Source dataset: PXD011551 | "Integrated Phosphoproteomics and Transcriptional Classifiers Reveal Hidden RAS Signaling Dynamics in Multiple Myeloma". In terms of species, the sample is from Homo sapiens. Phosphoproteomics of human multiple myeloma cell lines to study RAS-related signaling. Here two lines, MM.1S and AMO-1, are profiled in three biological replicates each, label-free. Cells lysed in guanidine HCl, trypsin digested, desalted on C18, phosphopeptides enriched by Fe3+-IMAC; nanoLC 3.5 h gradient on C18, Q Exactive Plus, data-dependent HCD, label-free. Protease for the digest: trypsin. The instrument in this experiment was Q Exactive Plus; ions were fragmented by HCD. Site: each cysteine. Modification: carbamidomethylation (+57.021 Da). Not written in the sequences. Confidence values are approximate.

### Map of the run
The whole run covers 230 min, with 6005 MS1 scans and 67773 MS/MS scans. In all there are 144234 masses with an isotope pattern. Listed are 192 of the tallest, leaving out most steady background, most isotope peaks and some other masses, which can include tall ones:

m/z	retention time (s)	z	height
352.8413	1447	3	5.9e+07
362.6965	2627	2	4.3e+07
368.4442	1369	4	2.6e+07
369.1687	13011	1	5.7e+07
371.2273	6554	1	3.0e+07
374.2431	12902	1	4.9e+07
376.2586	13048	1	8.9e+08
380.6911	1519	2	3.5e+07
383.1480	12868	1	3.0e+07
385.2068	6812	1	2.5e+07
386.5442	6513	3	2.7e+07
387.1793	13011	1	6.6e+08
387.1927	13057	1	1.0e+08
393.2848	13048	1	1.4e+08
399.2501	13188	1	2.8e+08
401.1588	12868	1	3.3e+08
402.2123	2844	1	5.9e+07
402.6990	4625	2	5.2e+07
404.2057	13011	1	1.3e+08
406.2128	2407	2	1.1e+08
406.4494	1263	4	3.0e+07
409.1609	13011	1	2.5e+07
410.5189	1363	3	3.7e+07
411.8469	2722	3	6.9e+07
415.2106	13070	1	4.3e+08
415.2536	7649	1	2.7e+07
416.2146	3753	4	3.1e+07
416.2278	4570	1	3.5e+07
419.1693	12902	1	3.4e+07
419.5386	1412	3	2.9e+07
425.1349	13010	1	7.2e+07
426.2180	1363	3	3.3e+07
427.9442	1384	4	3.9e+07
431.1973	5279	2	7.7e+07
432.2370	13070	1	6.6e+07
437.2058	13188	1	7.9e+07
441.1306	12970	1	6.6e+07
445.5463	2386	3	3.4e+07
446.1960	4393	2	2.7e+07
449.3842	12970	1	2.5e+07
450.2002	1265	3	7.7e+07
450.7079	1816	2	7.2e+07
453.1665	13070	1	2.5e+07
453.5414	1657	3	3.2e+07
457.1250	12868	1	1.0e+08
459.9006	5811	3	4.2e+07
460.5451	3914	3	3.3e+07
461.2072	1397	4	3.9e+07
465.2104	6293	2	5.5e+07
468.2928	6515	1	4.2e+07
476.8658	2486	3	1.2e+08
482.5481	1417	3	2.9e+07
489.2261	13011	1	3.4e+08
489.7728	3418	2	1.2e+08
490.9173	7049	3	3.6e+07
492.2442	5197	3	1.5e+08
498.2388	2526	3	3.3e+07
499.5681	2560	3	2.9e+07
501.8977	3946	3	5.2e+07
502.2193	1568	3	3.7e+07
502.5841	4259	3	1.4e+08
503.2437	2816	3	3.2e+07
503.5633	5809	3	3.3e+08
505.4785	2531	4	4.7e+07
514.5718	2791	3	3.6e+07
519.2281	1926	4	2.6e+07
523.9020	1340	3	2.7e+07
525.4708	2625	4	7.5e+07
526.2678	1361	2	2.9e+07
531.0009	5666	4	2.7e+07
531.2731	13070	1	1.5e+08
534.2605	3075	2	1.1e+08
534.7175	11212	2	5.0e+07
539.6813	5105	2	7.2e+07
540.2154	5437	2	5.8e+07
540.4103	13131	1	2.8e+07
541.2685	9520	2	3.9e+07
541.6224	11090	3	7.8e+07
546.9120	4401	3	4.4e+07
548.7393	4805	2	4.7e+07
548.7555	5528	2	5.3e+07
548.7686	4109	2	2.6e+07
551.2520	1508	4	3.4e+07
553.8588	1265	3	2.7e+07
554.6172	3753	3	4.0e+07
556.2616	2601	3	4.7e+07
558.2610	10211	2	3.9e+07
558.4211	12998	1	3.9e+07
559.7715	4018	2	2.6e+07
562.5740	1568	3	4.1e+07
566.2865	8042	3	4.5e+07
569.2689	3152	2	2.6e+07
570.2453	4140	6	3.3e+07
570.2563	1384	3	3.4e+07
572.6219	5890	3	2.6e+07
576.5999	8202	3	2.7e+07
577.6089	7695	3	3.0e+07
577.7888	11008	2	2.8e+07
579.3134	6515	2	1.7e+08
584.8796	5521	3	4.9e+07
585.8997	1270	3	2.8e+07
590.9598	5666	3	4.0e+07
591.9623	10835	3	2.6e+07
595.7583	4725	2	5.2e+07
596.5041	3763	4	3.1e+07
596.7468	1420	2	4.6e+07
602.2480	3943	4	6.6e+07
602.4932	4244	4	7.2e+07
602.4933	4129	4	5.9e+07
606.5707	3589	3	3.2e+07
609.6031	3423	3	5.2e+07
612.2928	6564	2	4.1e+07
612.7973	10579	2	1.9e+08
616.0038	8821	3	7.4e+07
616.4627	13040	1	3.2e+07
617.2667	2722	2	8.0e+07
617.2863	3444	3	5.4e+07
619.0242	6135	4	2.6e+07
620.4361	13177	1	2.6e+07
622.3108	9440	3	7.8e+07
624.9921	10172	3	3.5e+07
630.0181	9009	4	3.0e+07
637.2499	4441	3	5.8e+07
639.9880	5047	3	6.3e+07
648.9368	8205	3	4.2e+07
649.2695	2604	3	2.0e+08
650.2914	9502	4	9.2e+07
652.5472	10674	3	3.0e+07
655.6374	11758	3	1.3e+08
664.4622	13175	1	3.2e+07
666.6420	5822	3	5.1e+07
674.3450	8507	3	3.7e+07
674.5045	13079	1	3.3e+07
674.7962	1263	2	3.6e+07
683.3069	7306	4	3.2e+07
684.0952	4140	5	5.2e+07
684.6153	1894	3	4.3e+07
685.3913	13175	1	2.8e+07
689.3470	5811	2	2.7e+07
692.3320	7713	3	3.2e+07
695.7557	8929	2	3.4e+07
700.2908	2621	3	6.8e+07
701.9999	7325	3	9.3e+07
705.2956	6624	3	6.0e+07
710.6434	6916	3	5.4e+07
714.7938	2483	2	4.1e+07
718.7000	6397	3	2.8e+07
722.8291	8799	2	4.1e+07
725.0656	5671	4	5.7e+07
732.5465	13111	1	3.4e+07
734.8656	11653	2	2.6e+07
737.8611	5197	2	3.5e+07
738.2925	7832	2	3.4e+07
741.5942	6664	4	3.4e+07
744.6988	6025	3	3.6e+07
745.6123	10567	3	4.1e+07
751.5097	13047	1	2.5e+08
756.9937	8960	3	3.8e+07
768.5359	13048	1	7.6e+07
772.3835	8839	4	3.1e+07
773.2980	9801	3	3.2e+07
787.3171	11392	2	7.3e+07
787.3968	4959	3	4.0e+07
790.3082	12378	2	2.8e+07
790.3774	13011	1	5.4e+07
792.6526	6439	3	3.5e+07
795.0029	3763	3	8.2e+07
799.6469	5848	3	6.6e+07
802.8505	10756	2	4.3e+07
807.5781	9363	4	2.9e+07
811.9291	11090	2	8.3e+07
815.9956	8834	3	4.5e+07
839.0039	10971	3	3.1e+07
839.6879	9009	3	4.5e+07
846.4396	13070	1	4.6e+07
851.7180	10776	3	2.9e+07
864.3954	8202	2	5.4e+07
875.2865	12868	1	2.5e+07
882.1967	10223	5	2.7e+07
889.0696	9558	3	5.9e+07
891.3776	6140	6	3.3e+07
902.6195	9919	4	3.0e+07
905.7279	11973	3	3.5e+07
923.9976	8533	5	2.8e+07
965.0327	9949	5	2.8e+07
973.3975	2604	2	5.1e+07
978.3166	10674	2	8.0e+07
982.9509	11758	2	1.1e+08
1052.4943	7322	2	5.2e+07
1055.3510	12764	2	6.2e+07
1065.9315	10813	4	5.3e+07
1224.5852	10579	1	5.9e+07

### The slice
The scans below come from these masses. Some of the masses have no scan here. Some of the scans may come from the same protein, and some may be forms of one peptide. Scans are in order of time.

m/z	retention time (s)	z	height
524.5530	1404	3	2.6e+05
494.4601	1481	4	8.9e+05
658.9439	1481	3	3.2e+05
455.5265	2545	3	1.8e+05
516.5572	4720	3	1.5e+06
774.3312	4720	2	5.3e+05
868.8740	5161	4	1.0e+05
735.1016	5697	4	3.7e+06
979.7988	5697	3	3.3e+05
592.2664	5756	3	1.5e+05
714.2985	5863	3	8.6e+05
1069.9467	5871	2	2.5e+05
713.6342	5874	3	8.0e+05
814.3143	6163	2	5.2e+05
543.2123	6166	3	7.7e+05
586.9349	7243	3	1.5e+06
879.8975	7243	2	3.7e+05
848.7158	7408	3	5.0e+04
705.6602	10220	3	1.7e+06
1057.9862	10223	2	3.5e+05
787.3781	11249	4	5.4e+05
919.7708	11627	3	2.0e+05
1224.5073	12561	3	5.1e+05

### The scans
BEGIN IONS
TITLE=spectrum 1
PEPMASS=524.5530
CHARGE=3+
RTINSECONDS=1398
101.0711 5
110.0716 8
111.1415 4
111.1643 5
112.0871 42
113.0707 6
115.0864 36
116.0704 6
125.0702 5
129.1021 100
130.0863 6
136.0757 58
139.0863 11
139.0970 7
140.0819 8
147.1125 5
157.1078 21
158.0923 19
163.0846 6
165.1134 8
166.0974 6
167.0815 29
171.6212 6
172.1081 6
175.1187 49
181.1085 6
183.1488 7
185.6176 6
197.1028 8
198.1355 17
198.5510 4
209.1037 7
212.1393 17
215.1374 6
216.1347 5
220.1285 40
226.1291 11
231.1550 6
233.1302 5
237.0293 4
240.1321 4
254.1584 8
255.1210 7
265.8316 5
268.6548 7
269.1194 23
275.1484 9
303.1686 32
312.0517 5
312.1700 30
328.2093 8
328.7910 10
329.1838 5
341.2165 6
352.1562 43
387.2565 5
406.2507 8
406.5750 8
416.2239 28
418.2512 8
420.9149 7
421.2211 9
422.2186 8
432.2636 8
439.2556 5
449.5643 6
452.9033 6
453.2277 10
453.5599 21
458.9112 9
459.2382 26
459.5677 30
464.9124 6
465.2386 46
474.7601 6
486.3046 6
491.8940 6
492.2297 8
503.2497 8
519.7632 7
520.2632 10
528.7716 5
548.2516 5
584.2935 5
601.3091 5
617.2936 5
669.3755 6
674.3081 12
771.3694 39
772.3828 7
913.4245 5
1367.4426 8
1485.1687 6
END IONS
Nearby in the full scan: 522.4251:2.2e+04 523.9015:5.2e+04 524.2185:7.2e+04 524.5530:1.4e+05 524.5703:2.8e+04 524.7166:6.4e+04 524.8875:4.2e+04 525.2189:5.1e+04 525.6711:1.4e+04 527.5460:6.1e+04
Likeliest peptide: GRRS(ph)PS(ph)PGNSPSGR
Conf.: 0.99
Source protein: Mitogen-activated protein kinase kinase kinase 1 (MAP3K1, Q13233)
Ion assignments: y1 175.12, b6-98^2 352.16, imm R-17 112.09, b4-98^2 220.13, y8 771.37, y4 416.22, b4^2 269.12, y1-18 157.11, y1-17 158.09, y7 674.31, p-98^3 isotope 492.23, y5 503.25, b2-17 197.10, b5-98^2 268.65, b3^2 185.62, p-98^3 491.89, y6 617.29, b4-98 439.26

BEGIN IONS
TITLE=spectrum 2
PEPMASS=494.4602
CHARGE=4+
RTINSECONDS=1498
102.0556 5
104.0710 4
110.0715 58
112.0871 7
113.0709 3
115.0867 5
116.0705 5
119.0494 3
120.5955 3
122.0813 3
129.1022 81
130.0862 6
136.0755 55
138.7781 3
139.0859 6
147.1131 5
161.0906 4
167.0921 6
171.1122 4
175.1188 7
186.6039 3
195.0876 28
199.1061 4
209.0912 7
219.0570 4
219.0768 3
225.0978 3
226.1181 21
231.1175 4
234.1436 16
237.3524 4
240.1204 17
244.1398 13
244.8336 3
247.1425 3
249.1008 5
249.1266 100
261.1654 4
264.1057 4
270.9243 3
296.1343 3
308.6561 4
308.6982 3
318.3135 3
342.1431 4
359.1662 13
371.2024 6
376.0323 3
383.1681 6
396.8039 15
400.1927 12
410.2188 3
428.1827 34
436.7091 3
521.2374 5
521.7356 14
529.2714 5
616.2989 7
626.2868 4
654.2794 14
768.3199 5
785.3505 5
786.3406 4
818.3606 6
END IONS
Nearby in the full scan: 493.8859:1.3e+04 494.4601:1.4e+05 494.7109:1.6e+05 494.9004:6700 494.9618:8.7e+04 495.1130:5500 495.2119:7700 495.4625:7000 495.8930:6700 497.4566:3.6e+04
Likeliest peptide: RSDS(ph)PENKYSDSTGHSK
Conf.: 0.98
Source protein: WW domain-containing adapter protein with coiled-coil (WAC, Q9BTA9)
Ion assignments: y1-18 129.10, imm H 110.07, imm Y 136.08, b4-98 428.18, y2 234.14, b6-98 654.28, b3 359.17, b2 244.14, imm R-17 112.09, y6 616.30, y1-17 130.09, y3 371.20, y8 818.36, internal-STGH 383.17, imm E 102.06, y1 147.11, y5 529.27, b7-98 768.32, b3-17 342.14, y6^2 308.66, internal-TGH 296.13

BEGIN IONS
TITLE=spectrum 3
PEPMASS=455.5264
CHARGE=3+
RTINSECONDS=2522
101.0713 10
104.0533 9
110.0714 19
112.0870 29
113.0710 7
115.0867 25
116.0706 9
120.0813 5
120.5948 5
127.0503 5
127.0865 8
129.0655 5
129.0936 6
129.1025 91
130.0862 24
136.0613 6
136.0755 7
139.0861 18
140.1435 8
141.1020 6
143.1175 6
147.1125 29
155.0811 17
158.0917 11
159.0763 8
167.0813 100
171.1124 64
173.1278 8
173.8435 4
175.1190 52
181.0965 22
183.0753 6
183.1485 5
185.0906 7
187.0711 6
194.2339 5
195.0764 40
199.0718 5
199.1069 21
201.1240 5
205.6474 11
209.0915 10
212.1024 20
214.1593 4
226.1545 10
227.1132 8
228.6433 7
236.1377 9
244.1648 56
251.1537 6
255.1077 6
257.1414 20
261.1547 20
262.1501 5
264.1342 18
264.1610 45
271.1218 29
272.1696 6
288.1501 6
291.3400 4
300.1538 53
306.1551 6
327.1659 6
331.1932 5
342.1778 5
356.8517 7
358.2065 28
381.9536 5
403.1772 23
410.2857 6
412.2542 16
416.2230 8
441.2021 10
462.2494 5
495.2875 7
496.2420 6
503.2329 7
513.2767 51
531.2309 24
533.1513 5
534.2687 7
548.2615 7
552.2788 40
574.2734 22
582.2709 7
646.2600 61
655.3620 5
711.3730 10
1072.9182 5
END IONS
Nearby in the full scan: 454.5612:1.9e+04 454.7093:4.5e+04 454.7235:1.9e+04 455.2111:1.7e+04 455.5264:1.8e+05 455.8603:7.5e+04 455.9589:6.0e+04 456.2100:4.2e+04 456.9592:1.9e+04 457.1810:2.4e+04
Likeliest peptide: MRDAGDPS(ph)PPNK
Conf.: 0.99
Source protein: WW domain-containing adapter protein with coiled-coil (WAC, Q9BTA9)
Ion assignments: y1-18 129.10, b6 646.26, imm R-17 112.09, y1 147.11, b2-17 271.12, y3 358.21, y1-17 130.09, b5 531.23, b3 403.18, y2 261.15, imm M 104.05, b2 288.15

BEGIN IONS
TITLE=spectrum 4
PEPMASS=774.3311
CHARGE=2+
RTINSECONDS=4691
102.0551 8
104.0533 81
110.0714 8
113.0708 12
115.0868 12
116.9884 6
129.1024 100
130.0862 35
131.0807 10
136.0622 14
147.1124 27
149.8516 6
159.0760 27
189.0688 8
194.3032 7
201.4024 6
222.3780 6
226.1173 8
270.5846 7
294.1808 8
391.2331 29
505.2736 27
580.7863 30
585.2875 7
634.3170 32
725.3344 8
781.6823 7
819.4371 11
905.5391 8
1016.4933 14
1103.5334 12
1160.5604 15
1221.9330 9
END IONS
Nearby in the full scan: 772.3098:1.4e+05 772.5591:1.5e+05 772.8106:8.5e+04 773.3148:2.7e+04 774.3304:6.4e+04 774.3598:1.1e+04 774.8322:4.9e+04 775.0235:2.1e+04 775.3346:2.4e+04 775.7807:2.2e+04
Likeliest peptide: TGMGS(ph)GSAGKEGGPFK
Conf.: 0.55
Alternatives: TGMGSGS(ph)AGKEGGPFK (confidence 0.40)
Source protein: C2 domain-containing protein 5 (C2CD5, Q86YS7)
Ion assignments, taking the likeliest candidate: y1-18 129.10, imm M 104.05, y1-17 130.09, y6 634.32, y13-98^2 580.79, y3 391.23, y1 147.11, y5 505.27, b2 159.08, y13-98 1160.56, y8 819.44, a2 131.08, p-98^2 725.33, imm E 102.06, y2 294.18, internal-GM 189.07

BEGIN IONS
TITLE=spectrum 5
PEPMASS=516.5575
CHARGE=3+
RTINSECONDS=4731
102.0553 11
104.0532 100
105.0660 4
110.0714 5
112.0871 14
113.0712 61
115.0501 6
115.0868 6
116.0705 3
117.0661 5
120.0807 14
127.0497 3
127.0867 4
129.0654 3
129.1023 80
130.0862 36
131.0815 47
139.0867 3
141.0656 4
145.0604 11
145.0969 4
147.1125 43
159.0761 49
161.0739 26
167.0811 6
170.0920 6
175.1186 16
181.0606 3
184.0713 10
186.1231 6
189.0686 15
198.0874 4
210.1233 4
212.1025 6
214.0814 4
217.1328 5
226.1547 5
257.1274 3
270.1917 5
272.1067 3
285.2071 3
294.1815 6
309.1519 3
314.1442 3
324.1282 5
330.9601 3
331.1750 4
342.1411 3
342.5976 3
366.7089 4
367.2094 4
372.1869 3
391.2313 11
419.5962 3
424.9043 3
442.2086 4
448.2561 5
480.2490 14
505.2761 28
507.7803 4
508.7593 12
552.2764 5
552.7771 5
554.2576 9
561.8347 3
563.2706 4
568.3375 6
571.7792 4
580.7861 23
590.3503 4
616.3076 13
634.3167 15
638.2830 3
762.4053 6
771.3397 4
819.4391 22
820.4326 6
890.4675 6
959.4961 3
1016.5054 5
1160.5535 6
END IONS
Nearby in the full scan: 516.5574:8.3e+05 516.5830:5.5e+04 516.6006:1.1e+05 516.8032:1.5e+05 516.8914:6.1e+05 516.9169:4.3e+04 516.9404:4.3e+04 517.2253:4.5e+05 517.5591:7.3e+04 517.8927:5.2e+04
Likeliest peptide: TGMGSGS(ph)AGKEGGPFK
Conf.: 0.99
Source protein: C2 domain-containing protein 5 (C2CD5, Q86YS7)
Ion assignments: imm M 104.05, y1-18 129.10, b2 159.08, a2 131.08, y1 147.11, y1-17 130.09, y5 505.28, internal-GM-28 161.07, y13-98^2 580.79, y8 819.44, internal-GM 189.07, y6 634.32, imm F 120.08, y10-98^2 480.25, y6-18 616.31, y11-98^2 508.76, y3 391.23, imm E 102.06, internal-GS 145.06, internal-GK 186.12, y13-98 1160.55, y9 890.47, y2 294.18, internal-GG 115.05, y7 762.41, internal-GGP 212.10, y12-98^2 isotope 552.78, y12-98^2 552.28, internal-GS-28 117.07, y11-98 1016.51, y4 448.26, b2-18 141.07, internal-GKEG 372.19, b3-18 272.11, y10-98 959.50, y6-17^2 309.15, internal-GS-18 127.05, internal-AG 129.07

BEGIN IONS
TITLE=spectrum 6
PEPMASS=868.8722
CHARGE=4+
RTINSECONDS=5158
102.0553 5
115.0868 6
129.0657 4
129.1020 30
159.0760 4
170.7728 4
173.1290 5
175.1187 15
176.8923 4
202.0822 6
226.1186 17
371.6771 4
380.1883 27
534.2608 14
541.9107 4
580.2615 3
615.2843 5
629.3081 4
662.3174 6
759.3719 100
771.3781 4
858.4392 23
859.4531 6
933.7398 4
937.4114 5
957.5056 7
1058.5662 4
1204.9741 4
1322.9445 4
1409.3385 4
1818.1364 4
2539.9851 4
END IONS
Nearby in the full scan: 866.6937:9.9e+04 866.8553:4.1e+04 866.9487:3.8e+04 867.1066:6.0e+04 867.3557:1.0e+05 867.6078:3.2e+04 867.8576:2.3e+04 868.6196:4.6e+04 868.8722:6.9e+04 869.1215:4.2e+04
Likeliest peptide: SSSQRS(ph)PS(ph)PGPNHTSNSSNASNATVVPQNSSAR isolated at M+2
Conf.: 0.15
Alternatives: S(ph)SSQRSPS(ph)PGPNHTSNSSNASNATVVPQNSSAR isolated at M+2 (confidence 0.05); SSSQRS(ph)PSPGPNHTSNSSNAS(ph)NATVVPQNSSAR isolated at M+2 (confidence 0.05); SSSQRS(ph)PSPGPNHTS(ph)NSSNASNATVVPQNSSAR isolated at M+2 (confidence 0.05); none of these (confidence 0.70)
Source protein: WW domain-containing adapter protein with coiled-coil (WAC, Q9BTA9), if the peptide is right
Ion assignments, taking the likeliest candidate: y7 759.37, y7^2 380.19, y8 858.44, internal-PQ 226.12, y1 175.12, y5 534.26, y9 957.51, internal-SN 202.08, y6 662.32, b6-98 615.28, y10 1058.57, y7-17^2 371.68, internal-AS 159.08

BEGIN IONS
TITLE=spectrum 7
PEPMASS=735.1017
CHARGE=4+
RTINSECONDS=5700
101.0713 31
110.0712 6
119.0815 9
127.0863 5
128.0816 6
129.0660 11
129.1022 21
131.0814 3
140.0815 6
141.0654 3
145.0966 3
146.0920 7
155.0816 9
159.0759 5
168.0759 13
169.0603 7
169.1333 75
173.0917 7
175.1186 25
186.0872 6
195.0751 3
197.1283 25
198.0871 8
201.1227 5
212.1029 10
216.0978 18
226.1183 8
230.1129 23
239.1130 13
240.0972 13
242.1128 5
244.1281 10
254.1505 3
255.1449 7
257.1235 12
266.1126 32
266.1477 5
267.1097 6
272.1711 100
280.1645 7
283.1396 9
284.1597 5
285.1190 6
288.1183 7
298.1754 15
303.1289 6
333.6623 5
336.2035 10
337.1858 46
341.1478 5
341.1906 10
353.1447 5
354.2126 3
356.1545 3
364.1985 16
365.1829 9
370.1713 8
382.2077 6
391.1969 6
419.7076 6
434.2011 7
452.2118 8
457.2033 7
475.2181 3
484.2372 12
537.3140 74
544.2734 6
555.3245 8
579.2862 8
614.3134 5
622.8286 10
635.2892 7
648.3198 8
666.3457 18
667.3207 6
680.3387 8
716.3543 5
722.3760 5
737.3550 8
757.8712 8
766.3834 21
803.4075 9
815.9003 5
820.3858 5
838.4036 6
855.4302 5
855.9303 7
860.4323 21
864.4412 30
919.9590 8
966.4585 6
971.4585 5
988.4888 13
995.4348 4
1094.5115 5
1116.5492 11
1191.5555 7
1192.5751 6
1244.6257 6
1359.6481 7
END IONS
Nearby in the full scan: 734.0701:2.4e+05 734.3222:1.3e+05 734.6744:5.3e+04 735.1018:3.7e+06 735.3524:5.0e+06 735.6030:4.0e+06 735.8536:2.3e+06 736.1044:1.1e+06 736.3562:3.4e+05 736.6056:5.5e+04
Likeliest peptide: QGPVSQSATQQPVTADKQQGHEPVS(ph)PR
Conf.: 0.99
Source protein: WW domain-containing adapter protein with coiled-coil (WAC, Q9BTA9)
Ion assignments: y2 272.17, internal-PV-28 169.13, y5-98 537.31, b3-17 266.11, a1 101.07, y16-98^2 864.44, y1 175.12, internal-PV 197.13, internal-TQ 230.11, y8-98 860.43, y14-98^2 766.38, internal-SQ 216.10, b4-18 364.20, internal-PVT 298.18, b2-18 168.08, internal-HE-28 239.11, y9-98 988.49, internal-PVTAD 484.24, internal-QQ 257.12, y10-98 1116.55, internal-DK 244.13, y3-98 341.19, internal-TQ-18 212.10, y11-98^2 622.83, y7-98 803.41, internal-GP 155.08, b3 283.14, b4-17 365.18, b5-17 452.21, b6-18 579.29, y12-98^2 680.34, b8-18 737.36, internal-QP 226.12, internal-SQ-18 198.09, internal-PVT-18 280.16, internal-TAD 288.12, b2-17 169.06, y5 635.29, a3 255.14, internal-AT 173.09, b9-18 838.40, b4 382.21, b2 186.09, internal-HE 267.11, internal-SQS 303.13, b10-18 966.46, internal-SQS-18 285.12, imm H 110.07, internal-PVS-18 266.15, b11-18 1094.51, internal-SA 159.08, internal-VT 201.12, internal-PVS 284.16, internal-GP-28 127.09, internal-SA-18 141.07, internal-AT-28 145.10, internal-GPV 254.15, internal-SA-28 131.08, a4 354.21

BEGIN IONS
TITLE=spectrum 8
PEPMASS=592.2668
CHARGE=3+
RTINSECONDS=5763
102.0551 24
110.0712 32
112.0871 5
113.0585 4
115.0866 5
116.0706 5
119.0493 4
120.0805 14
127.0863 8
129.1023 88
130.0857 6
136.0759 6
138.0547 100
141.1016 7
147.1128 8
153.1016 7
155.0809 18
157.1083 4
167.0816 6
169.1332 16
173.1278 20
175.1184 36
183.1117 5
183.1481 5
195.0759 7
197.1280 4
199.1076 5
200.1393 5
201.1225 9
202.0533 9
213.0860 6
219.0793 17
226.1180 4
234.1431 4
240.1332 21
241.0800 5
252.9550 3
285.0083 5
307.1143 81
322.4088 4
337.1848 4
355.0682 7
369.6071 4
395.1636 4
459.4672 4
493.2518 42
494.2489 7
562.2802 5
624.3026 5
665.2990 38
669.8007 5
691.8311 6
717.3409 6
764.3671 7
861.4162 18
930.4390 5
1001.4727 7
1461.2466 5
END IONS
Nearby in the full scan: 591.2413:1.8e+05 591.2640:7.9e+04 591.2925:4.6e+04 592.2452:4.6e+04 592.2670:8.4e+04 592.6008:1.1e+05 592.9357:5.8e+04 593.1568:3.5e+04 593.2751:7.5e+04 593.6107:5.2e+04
Likeliest peptide: AM(ox)TVEKAS(ph)PVGDGNFR
Conf.: 0.98
Source protein: C2 domain-containing protein 5 (C2CD5, Q86YS7)
Ion assignments: y4 493.25, y6 665.30, y1 175.12, imm E 102.06, b2-64 155.08, y8 861.42, b2 219.08, imm F 120.08, y10-98 1001.47, y7 764.37, imm R-17 112.09, y9-98 930.44, y12-18^2 669.80, y1-18 157.11

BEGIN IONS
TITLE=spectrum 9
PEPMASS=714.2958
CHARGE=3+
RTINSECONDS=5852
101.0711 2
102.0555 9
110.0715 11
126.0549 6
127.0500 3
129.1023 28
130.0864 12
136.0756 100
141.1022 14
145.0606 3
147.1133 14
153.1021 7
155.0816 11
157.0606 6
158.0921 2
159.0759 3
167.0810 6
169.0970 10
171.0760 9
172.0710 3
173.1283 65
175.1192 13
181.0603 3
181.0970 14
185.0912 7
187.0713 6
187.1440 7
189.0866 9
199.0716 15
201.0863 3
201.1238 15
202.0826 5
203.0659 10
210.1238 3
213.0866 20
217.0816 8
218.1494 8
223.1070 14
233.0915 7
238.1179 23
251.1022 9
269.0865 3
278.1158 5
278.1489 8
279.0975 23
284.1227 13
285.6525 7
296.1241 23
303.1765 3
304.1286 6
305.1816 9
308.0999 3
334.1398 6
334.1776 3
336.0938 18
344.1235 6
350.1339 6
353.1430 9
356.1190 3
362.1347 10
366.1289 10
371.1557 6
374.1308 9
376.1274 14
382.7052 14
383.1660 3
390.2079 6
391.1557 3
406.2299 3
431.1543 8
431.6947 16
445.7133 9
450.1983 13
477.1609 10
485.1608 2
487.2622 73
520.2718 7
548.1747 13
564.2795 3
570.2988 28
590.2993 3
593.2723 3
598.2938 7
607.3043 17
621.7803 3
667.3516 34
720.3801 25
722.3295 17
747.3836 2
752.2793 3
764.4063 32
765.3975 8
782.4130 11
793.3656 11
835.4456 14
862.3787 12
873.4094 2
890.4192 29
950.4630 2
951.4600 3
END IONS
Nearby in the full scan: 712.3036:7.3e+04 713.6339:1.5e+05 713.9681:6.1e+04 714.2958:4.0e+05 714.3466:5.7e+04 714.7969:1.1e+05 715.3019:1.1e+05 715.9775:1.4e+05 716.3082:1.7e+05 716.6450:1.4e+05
Likeliest peptide: SLS(ph)DN(deam)GQPGTPDPADSGGTSAK isolated at M+1
Conf.: 0.50
Alternatives: SLSDNGQPGT(ph)PDPADSGGTSAK isolated at M+2 (confidence 0.40); none of these (confidence 0.10)
Source protein: Small subunit processome component 20 homolog (UTP20, O75691)
Ion assignments, taking the likeliest candidate: a2 173.13, y10 890.42, y1-18 129.10, y7 607.30, y8 722.33, b2 201.12, y1 147.11, y1-17 130.09, y9 793.37, y10^2 445.71, y3 305.18, y2 218.15, y6 520.27, y4 406.23, y13-18^2 593.27, y14-18^2 621.78, imm Q 101.07

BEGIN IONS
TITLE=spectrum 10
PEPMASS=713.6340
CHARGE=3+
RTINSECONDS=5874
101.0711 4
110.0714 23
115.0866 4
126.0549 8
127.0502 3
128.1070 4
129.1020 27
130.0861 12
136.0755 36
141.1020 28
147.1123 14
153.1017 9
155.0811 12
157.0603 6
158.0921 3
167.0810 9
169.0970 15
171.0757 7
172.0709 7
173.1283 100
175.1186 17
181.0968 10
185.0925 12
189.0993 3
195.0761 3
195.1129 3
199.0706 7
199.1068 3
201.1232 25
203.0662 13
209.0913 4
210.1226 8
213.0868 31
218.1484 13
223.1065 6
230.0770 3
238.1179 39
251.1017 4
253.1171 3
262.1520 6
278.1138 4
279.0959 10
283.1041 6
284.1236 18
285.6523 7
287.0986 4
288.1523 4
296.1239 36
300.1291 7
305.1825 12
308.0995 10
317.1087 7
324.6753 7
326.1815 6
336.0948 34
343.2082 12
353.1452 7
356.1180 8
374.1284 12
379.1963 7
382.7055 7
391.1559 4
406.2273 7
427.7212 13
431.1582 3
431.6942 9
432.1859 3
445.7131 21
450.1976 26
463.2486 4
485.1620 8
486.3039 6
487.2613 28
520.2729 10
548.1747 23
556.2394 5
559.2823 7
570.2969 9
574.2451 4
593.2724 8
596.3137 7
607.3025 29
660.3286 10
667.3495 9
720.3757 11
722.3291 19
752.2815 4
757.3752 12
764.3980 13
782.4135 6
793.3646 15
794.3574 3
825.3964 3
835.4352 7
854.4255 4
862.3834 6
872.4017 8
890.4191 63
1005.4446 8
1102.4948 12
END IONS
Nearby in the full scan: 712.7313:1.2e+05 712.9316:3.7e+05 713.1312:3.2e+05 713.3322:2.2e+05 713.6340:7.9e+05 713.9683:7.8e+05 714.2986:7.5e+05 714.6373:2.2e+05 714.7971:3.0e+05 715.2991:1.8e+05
Likeliest peptide: SLSDNGQPGT(ph)PDPADSGGTSAK
Conf.: 0.98
Source protein: Small subunit processome component 20 homolog (UTP20, O75691)
Ion assignments: a2 173.13, y10 890.42, internal-PGT(ph) 336.09, y7 607.30, y1-18 129.10, b2 201.12, internal-PGT(ph)PD 548.17, y10^2 445.71, y8 722.33, internal-DPA 284.12, y9 793.36, y1 147.11, y2 218.15, y1-17 130.09, y3 305.18, y12 1102.49, internal-SDNG 374.13, y6 520.27, y10-18 872.40, y13-98^2 593.27, y11 1005.44, internal-SDN 317.11, y4 406.23, internal-NGQ 300.13, b6-18 556.24, internal-DNG 287.10, y5 463.25, b6 574.25, imm Q 101.07, b3 288.15

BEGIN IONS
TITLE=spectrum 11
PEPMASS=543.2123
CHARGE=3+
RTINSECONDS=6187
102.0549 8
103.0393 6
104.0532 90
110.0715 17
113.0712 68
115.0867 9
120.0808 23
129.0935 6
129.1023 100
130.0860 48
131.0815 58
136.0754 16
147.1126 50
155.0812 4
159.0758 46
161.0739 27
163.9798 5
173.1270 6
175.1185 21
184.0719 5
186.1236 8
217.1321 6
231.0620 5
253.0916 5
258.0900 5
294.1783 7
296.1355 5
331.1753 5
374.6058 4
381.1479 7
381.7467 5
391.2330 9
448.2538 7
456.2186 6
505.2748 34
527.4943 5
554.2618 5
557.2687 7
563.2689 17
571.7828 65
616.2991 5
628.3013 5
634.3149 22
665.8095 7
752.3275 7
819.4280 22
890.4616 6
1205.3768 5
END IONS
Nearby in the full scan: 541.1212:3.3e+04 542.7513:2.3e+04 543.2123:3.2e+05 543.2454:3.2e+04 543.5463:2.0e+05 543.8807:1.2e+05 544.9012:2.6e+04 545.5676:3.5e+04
Compared with scan 5, this peptide measures about 79.96 Da heavier. The peaks in common include that scan's y1, y2, y3, y4, y5, y6, y8 and y9.
Likeliest peptide: TGMGS(ph)GS(ph)AGKEGGPFK
Conf.: 0.95
Source protein: C2 domain-containing protein 5 (C2CD5, Q86YS7)
Ion assignments: y1-18 129.10, imm M 104.05, a2 131.08, y1 147.11, y1-17 130.09, b2 159.08, y5 505.27, imm F 120.08, y8 819.43, y6 634.31, y3 391.23, imm E 102.05, internal-GK 186.12, y2 294.18, y4 448.25, y9 890.46, y6-18 616.30, internal-GP 155.08

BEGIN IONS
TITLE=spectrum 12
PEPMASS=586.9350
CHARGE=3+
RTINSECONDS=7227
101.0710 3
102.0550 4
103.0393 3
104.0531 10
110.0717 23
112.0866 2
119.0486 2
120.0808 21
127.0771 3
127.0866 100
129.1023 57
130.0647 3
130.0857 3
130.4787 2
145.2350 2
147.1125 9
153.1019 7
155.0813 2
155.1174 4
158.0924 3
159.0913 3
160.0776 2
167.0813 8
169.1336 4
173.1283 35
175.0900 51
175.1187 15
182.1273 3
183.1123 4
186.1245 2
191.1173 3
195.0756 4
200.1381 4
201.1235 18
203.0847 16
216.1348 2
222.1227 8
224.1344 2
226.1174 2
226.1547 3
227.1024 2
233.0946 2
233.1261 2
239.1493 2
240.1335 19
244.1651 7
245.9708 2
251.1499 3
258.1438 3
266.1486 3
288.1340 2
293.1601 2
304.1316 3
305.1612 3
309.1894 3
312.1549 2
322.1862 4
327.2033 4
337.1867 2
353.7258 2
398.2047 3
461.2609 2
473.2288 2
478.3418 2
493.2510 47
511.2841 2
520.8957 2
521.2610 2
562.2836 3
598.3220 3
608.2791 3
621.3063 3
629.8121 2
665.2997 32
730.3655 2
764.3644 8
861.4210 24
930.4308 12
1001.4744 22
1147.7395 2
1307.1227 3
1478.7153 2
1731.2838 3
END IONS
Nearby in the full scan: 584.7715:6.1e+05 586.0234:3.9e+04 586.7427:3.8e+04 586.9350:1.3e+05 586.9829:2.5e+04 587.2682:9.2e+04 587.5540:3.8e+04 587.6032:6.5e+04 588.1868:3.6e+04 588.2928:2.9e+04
Relative to scan 8, this peptide measures about 16.00 Da lighter. Recurring here: scan 8's y1, y4, y6, y7 and y8. Shifted by that mass: that scan's b2 to 203.08.
Likeliest peptide: AMTVEKAS(ph)PVGDGNFR
Conf.: 0.99
Source protein: C2 domain-containing protein 5 (C2CD5, Q86YS7)
Ion assignments: a2 175.09, y4 493.25, y6 665.30, y8 861.42, y10-98 1001.47, imm F 120.08, b2 203.08, y1 175.12, imm M 104.05, y7 764.36, imm E 102.06, y2 322.19, y1-17 158.09, y5 608.28, b3 304.13, y2-17 305.16, y12-98^2 629.81, imm R-17 112.09

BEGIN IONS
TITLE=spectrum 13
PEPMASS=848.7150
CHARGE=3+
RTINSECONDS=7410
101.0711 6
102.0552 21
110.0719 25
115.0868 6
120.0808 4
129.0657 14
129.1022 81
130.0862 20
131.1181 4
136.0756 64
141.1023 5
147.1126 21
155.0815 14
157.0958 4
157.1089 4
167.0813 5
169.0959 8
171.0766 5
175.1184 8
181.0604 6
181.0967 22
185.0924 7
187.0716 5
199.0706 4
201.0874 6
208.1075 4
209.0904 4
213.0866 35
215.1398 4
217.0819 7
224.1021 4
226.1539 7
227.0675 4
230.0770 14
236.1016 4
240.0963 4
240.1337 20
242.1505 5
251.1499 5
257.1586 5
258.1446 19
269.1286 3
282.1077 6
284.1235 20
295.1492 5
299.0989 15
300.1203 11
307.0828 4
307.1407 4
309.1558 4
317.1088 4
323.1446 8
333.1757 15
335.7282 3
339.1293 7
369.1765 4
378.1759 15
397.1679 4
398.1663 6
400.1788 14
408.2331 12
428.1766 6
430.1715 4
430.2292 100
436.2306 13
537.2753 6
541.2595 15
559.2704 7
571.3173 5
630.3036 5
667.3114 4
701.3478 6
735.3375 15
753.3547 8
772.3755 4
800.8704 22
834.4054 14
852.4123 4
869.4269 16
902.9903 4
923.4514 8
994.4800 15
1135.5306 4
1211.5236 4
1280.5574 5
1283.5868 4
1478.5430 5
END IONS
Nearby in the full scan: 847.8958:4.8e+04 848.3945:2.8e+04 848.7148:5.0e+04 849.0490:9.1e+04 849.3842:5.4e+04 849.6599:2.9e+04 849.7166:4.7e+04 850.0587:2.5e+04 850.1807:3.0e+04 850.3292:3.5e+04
Likeliest peptide: GGAHLTESVAAPDSGASS(ph)PAAAEPGEK
Conf.: 0.65
Alternatives: GGAHLTESVAAPDSGAS(ph)SPAAAEPGEK (confidence 0.30)
Source protein: Mitogen-activated protein kinase kinase kinase 1 (MAP3K1, Q13233)
Ion assignments, taking the likeliest candidate: y4 430.23, y1-18 129.10, imm H 110.07, y1 147.11, imm E 102.06, internal-APD 284.12, y1-17 130.09, internal-AAP 240.13, y2-18 258.14, y9 869.43, y8-17^2 378.18, y5-18 541.26, b11 994.48, y3 333.18, b8-18 735.34, b9-18 834.41, b5 436.23, a5 408.23, internal-PDS 300.12, b10 923.45, b4 323.14, b8 753.35, y5 559.27, b6 537.28, internal-PDSGA 428.18, y7 701.35, internal-PDS-18 282.11, a4 295.15, internal-VAA 242.15, y6 630.30, b9 852.41, y8 772.38, y6-17^2 307.14, internal-AAEP 369.18

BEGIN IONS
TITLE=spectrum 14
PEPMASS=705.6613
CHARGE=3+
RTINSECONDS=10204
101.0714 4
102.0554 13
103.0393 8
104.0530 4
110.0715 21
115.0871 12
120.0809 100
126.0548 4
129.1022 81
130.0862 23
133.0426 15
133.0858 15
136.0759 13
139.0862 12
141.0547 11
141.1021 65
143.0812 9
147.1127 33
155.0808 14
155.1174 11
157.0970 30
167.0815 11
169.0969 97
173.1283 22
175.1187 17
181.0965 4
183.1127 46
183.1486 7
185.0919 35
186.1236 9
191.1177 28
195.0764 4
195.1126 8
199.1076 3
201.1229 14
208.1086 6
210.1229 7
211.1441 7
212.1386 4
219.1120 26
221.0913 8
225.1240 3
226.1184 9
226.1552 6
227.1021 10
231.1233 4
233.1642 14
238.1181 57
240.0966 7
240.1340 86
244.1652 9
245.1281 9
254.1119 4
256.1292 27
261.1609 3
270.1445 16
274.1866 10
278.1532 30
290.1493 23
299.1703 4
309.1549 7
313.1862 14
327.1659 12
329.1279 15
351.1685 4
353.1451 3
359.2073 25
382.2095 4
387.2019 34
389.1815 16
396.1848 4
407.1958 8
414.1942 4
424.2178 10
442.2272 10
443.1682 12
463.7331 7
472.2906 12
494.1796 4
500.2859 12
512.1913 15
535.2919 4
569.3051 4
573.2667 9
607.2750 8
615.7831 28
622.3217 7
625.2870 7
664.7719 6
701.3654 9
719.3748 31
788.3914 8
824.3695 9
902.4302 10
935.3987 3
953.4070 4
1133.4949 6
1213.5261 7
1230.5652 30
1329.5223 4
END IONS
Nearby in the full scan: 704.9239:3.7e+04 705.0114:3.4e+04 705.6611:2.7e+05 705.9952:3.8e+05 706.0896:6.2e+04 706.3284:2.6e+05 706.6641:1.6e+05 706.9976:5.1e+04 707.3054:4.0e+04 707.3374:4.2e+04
Likeliest peptide: LSSPAAFLPACNS(ph)PSKEMK
Conf.: 0.99
Source protein: C2 domain-containing protein 5 (C2CD5, Q86YS7)
Ion assignments: imm F 120.08, internal-PAA 240.13, y1-18 129.10, internal-SPA-18 238.12, b2-18 183.11, internal-PAAF 387.20, y1 147.11, y6 719.37, y11-98 1230.57, y2 278.15, y11-98^2 615.78, internal-SPA 256.13, internal-AAF 290.15, y1-17 130.09, a2 173.13, y3-18 389.18, b3-18 270.14, internal-PAC 329.13, imm C(cam) 133.04, b2 201.12, internal-PSK 313.19, imm E 102.06, internal-SPAA 327.17, internal-PACN 443.17, internal-PAAFL 500.29, internal-PSKE 442.23, internal-PSKEM 573.27, y6-18 701.37, y7-98 788.39, y3 407.20, y5 622.32, y11^2 664.77, y4 535.29, imm M 104.05

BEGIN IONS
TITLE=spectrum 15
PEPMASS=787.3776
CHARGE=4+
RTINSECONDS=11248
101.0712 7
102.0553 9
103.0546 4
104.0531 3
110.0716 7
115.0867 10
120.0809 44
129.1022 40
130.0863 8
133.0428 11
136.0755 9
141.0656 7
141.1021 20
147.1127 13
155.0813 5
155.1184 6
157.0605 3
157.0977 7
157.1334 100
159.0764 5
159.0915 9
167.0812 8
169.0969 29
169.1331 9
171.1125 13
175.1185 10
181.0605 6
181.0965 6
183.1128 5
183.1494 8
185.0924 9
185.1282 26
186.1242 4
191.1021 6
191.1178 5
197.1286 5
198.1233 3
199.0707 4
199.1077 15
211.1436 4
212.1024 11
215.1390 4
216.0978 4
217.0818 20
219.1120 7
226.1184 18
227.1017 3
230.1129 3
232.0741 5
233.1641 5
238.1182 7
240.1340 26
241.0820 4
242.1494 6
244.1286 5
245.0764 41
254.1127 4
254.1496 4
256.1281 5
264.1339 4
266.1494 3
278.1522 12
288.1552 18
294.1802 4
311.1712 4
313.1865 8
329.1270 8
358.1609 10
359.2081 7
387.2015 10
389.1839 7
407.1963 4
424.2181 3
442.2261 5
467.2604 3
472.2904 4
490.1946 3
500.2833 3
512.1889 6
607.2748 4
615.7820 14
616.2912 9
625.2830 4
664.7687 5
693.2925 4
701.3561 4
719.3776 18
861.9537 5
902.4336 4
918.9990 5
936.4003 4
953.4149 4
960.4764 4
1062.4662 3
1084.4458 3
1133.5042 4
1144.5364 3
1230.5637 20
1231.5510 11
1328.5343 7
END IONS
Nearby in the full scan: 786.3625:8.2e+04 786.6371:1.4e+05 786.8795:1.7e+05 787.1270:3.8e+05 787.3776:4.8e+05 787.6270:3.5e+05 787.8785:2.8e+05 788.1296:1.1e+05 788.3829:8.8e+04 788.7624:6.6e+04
Likeliest peptide: AIGTACTLDKLSSPAAFLPACNS(ph)PSKEMK isolated at M+1
Conf.: 0.90
Source protein: C2 domain-containing protein 5 (C2CD5, Q86YS7)
Ion assignments: a2 157.13, imm F 120.08, y1-18 129.10, internal-PAA 240.13, b2 185.13, y11-98 1230.56, internal-LSS 288.16, y6 719.38, y11-98^2 615.78, y1 147.11, y2 278.15, internal-GTA-18 212.10, imm C(cam) 133.04, internal-PAAF 387.20, imm E 102.06, y1-17 130.09, internal-PSK 313.19, internal-PAC 329.13, internal-SPA-18 238.12, y3-18 389.18, y11 1328.53, b3 242.15, internal-SPA 256.13, y11^2 664.77, internal-PSKE 442.23, y3 407.20, y6-18 701.36, y8-98 902.43, y10-98 1133.50, internal-PAAFL 500.28, y9-98 1062.47, internal-GTA 230.11, internal-CTLD 490.19, imm M 104.05

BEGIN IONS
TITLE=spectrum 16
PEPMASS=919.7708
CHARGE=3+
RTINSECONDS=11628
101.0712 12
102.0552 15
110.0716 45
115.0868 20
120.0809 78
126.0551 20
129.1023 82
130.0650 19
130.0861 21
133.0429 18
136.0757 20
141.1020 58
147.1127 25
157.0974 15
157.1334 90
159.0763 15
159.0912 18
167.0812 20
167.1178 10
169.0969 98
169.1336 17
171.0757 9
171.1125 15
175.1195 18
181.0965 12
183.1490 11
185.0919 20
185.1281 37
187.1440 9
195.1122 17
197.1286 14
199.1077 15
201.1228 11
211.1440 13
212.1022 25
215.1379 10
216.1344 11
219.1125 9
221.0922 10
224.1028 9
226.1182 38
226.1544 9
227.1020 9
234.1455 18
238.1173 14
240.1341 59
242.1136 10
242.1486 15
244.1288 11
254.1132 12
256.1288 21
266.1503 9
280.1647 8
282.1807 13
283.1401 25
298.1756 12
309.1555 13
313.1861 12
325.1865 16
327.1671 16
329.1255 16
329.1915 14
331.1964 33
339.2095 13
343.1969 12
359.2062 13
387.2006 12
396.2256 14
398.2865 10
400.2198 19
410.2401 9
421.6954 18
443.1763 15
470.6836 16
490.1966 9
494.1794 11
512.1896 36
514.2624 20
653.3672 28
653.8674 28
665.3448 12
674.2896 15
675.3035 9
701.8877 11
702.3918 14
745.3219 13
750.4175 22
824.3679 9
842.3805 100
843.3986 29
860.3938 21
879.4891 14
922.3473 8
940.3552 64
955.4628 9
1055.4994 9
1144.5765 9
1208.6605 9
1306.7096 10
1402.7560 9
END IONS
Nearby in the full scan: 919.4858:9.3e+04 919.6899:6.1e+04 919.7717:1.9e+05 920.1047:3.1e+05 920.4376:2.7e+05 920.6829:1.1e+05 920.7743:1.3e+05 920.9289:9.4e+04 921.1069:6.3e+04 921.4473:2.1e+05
Likeliest peptide: AIGTACTLDKLSSPAAFLPACNS(ph)PSK
Conf.: 0.99
Source protein: C2 domain-containing protein 5 (C2CD5, Q86YS7)
Ion assignments: y8-98 842.38, a2 157.13, y1-18 129.10, imm F 120.08, y8 940.36, internal-PAA 240.13, b2 185.13, y3 331.20, y1 147.11, y1-17 130.09, internal-SPA 256.13, y5-98 514.26, y4-98 400.22, y2 234.15, imm C(cam) 133.04, y8-98^2 421.70, b4-18 325.19, y8^2 470.68, internal-SPAA 327.17, internal-PAC 329.13, b3 242.15, y3-18^2 157.10, y6-98 674.29, internal-SPA-18 238.12, b5-18 396.23, internal-LPA 282.18, y7-98 745.32, internal-PAAF 387.20, y3-18 313.19, b4 343.20, y2-18 216.13, b2-18 167.12, y9-98 955.46, internal-CTLD 490.20, b7 675.30, y8-18 922.35

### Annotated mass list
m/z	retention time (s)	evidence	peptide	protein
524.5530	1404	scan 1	GRRS(ph)PS(ph)PGNSPSGR	MAP3K1
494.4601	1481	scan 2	RSDS(ph)PENKYSDSTGHSK	WAC
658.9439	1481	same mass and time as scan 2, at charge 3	RSDS(ph)PENKYSDSTGHSK	WAC
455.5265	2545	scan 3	MRDAGDPS(ph)PPNK	WAC
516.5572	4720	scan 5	TGMGSGS(ph)AGKEGGPFK	C2CD5
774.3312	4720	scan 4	TGMGS(ph)GSAGKEGGPFK (site uncertain)	C2CD5
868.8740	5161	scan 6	SSSQRS(ph)PS(ph)PGPNHTSNSSNASNATVVPQNSSAR isolated at M+2 (only a guess)	WAC, if the peptide is right
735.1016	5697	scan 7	QGPVSQSATQQPVTADKQQGHEPVS(ph)PR	WAC
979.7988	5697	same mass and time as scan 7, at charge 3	QGPVSQSATQQPVTADKQQGHEPVS(ph)PR	WAC
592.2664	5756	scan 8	AM(ox)TVEKAS(ph)PVGDGNFR	C2CD5
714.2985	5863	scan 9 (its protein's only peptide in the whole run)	SLS(ph)DN(deam)GQPGTPDPADSGGTSAK isolated at M+1 (modification uncertain)	UTP20 (rests on one peptide)
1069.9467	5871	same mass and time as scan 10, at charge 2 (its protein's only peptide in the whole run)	SLSDNGQPGT(ph)PDPADSGGTSAK	UTP20 (rests on one peptide)
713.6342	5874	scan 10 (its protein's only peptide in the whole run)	SLSDNGQPGT(ph)PDPADSGGTSAK	UTP20 (rests on one peptide)
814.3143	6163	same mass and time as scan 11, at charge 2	TGMGS(ph)GS(ph)AGKEGGPFK	C2CD5
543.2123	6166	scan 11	TGMGS(ph)GS(ph)AGKEGGPFK	C2CD5
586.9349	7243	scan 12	AMTVEKAS(ph)PVGDGNFR	C2CD5
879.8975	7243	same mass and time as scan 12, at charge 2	AMTVEKAS(ph)PVGDGNFR	C2CD5
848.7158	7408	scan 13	GGAHLTESVAAPDSGASS(ph)PAAAEPGEK (site uncertain)	MAP3K1
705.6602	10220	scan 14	LSSPAAFLPACNS(ph)PSKEMK	C2CD5
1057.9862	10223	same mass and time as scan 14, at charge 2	LSSPAAFLPACNS(ph)PSKEMK	C2CD5
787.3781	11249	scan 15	AIGTACTLDKLSSPAAFLPACNS(ph)PSKEMK isolated at M+1	C2CD5
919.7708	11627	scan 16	AIGTACTLDKLSSPAAFLPACNS(ph)PSK	C2CD5
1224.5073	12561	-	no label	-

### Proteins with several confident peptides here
- Scans 1 and 13: 2 peptides of Mitogen-activated protein kinase kinase kinase 1 (MAP3K1, Q13233). These scans cover residues 120-146 and 247-260 of its 1512 residues.
- Scans 2, 3 and 7: 3 peptides of WW domain-containing adapter protein with coiled-coil (WAC, Q9BTA9). These scans cover residues 46-57, 61-77 and 487-513 of its 647 residues. Scan 6 may belong here too.
- Scans 4, 5, 8, 11, 12, 14, 15 and 16: 5 peptides of C2 domain-containing protein 5 (C2CD5, Q86YS7). These scans cover residues 238-266, 317-332 and 845-860 of its 1000 residues.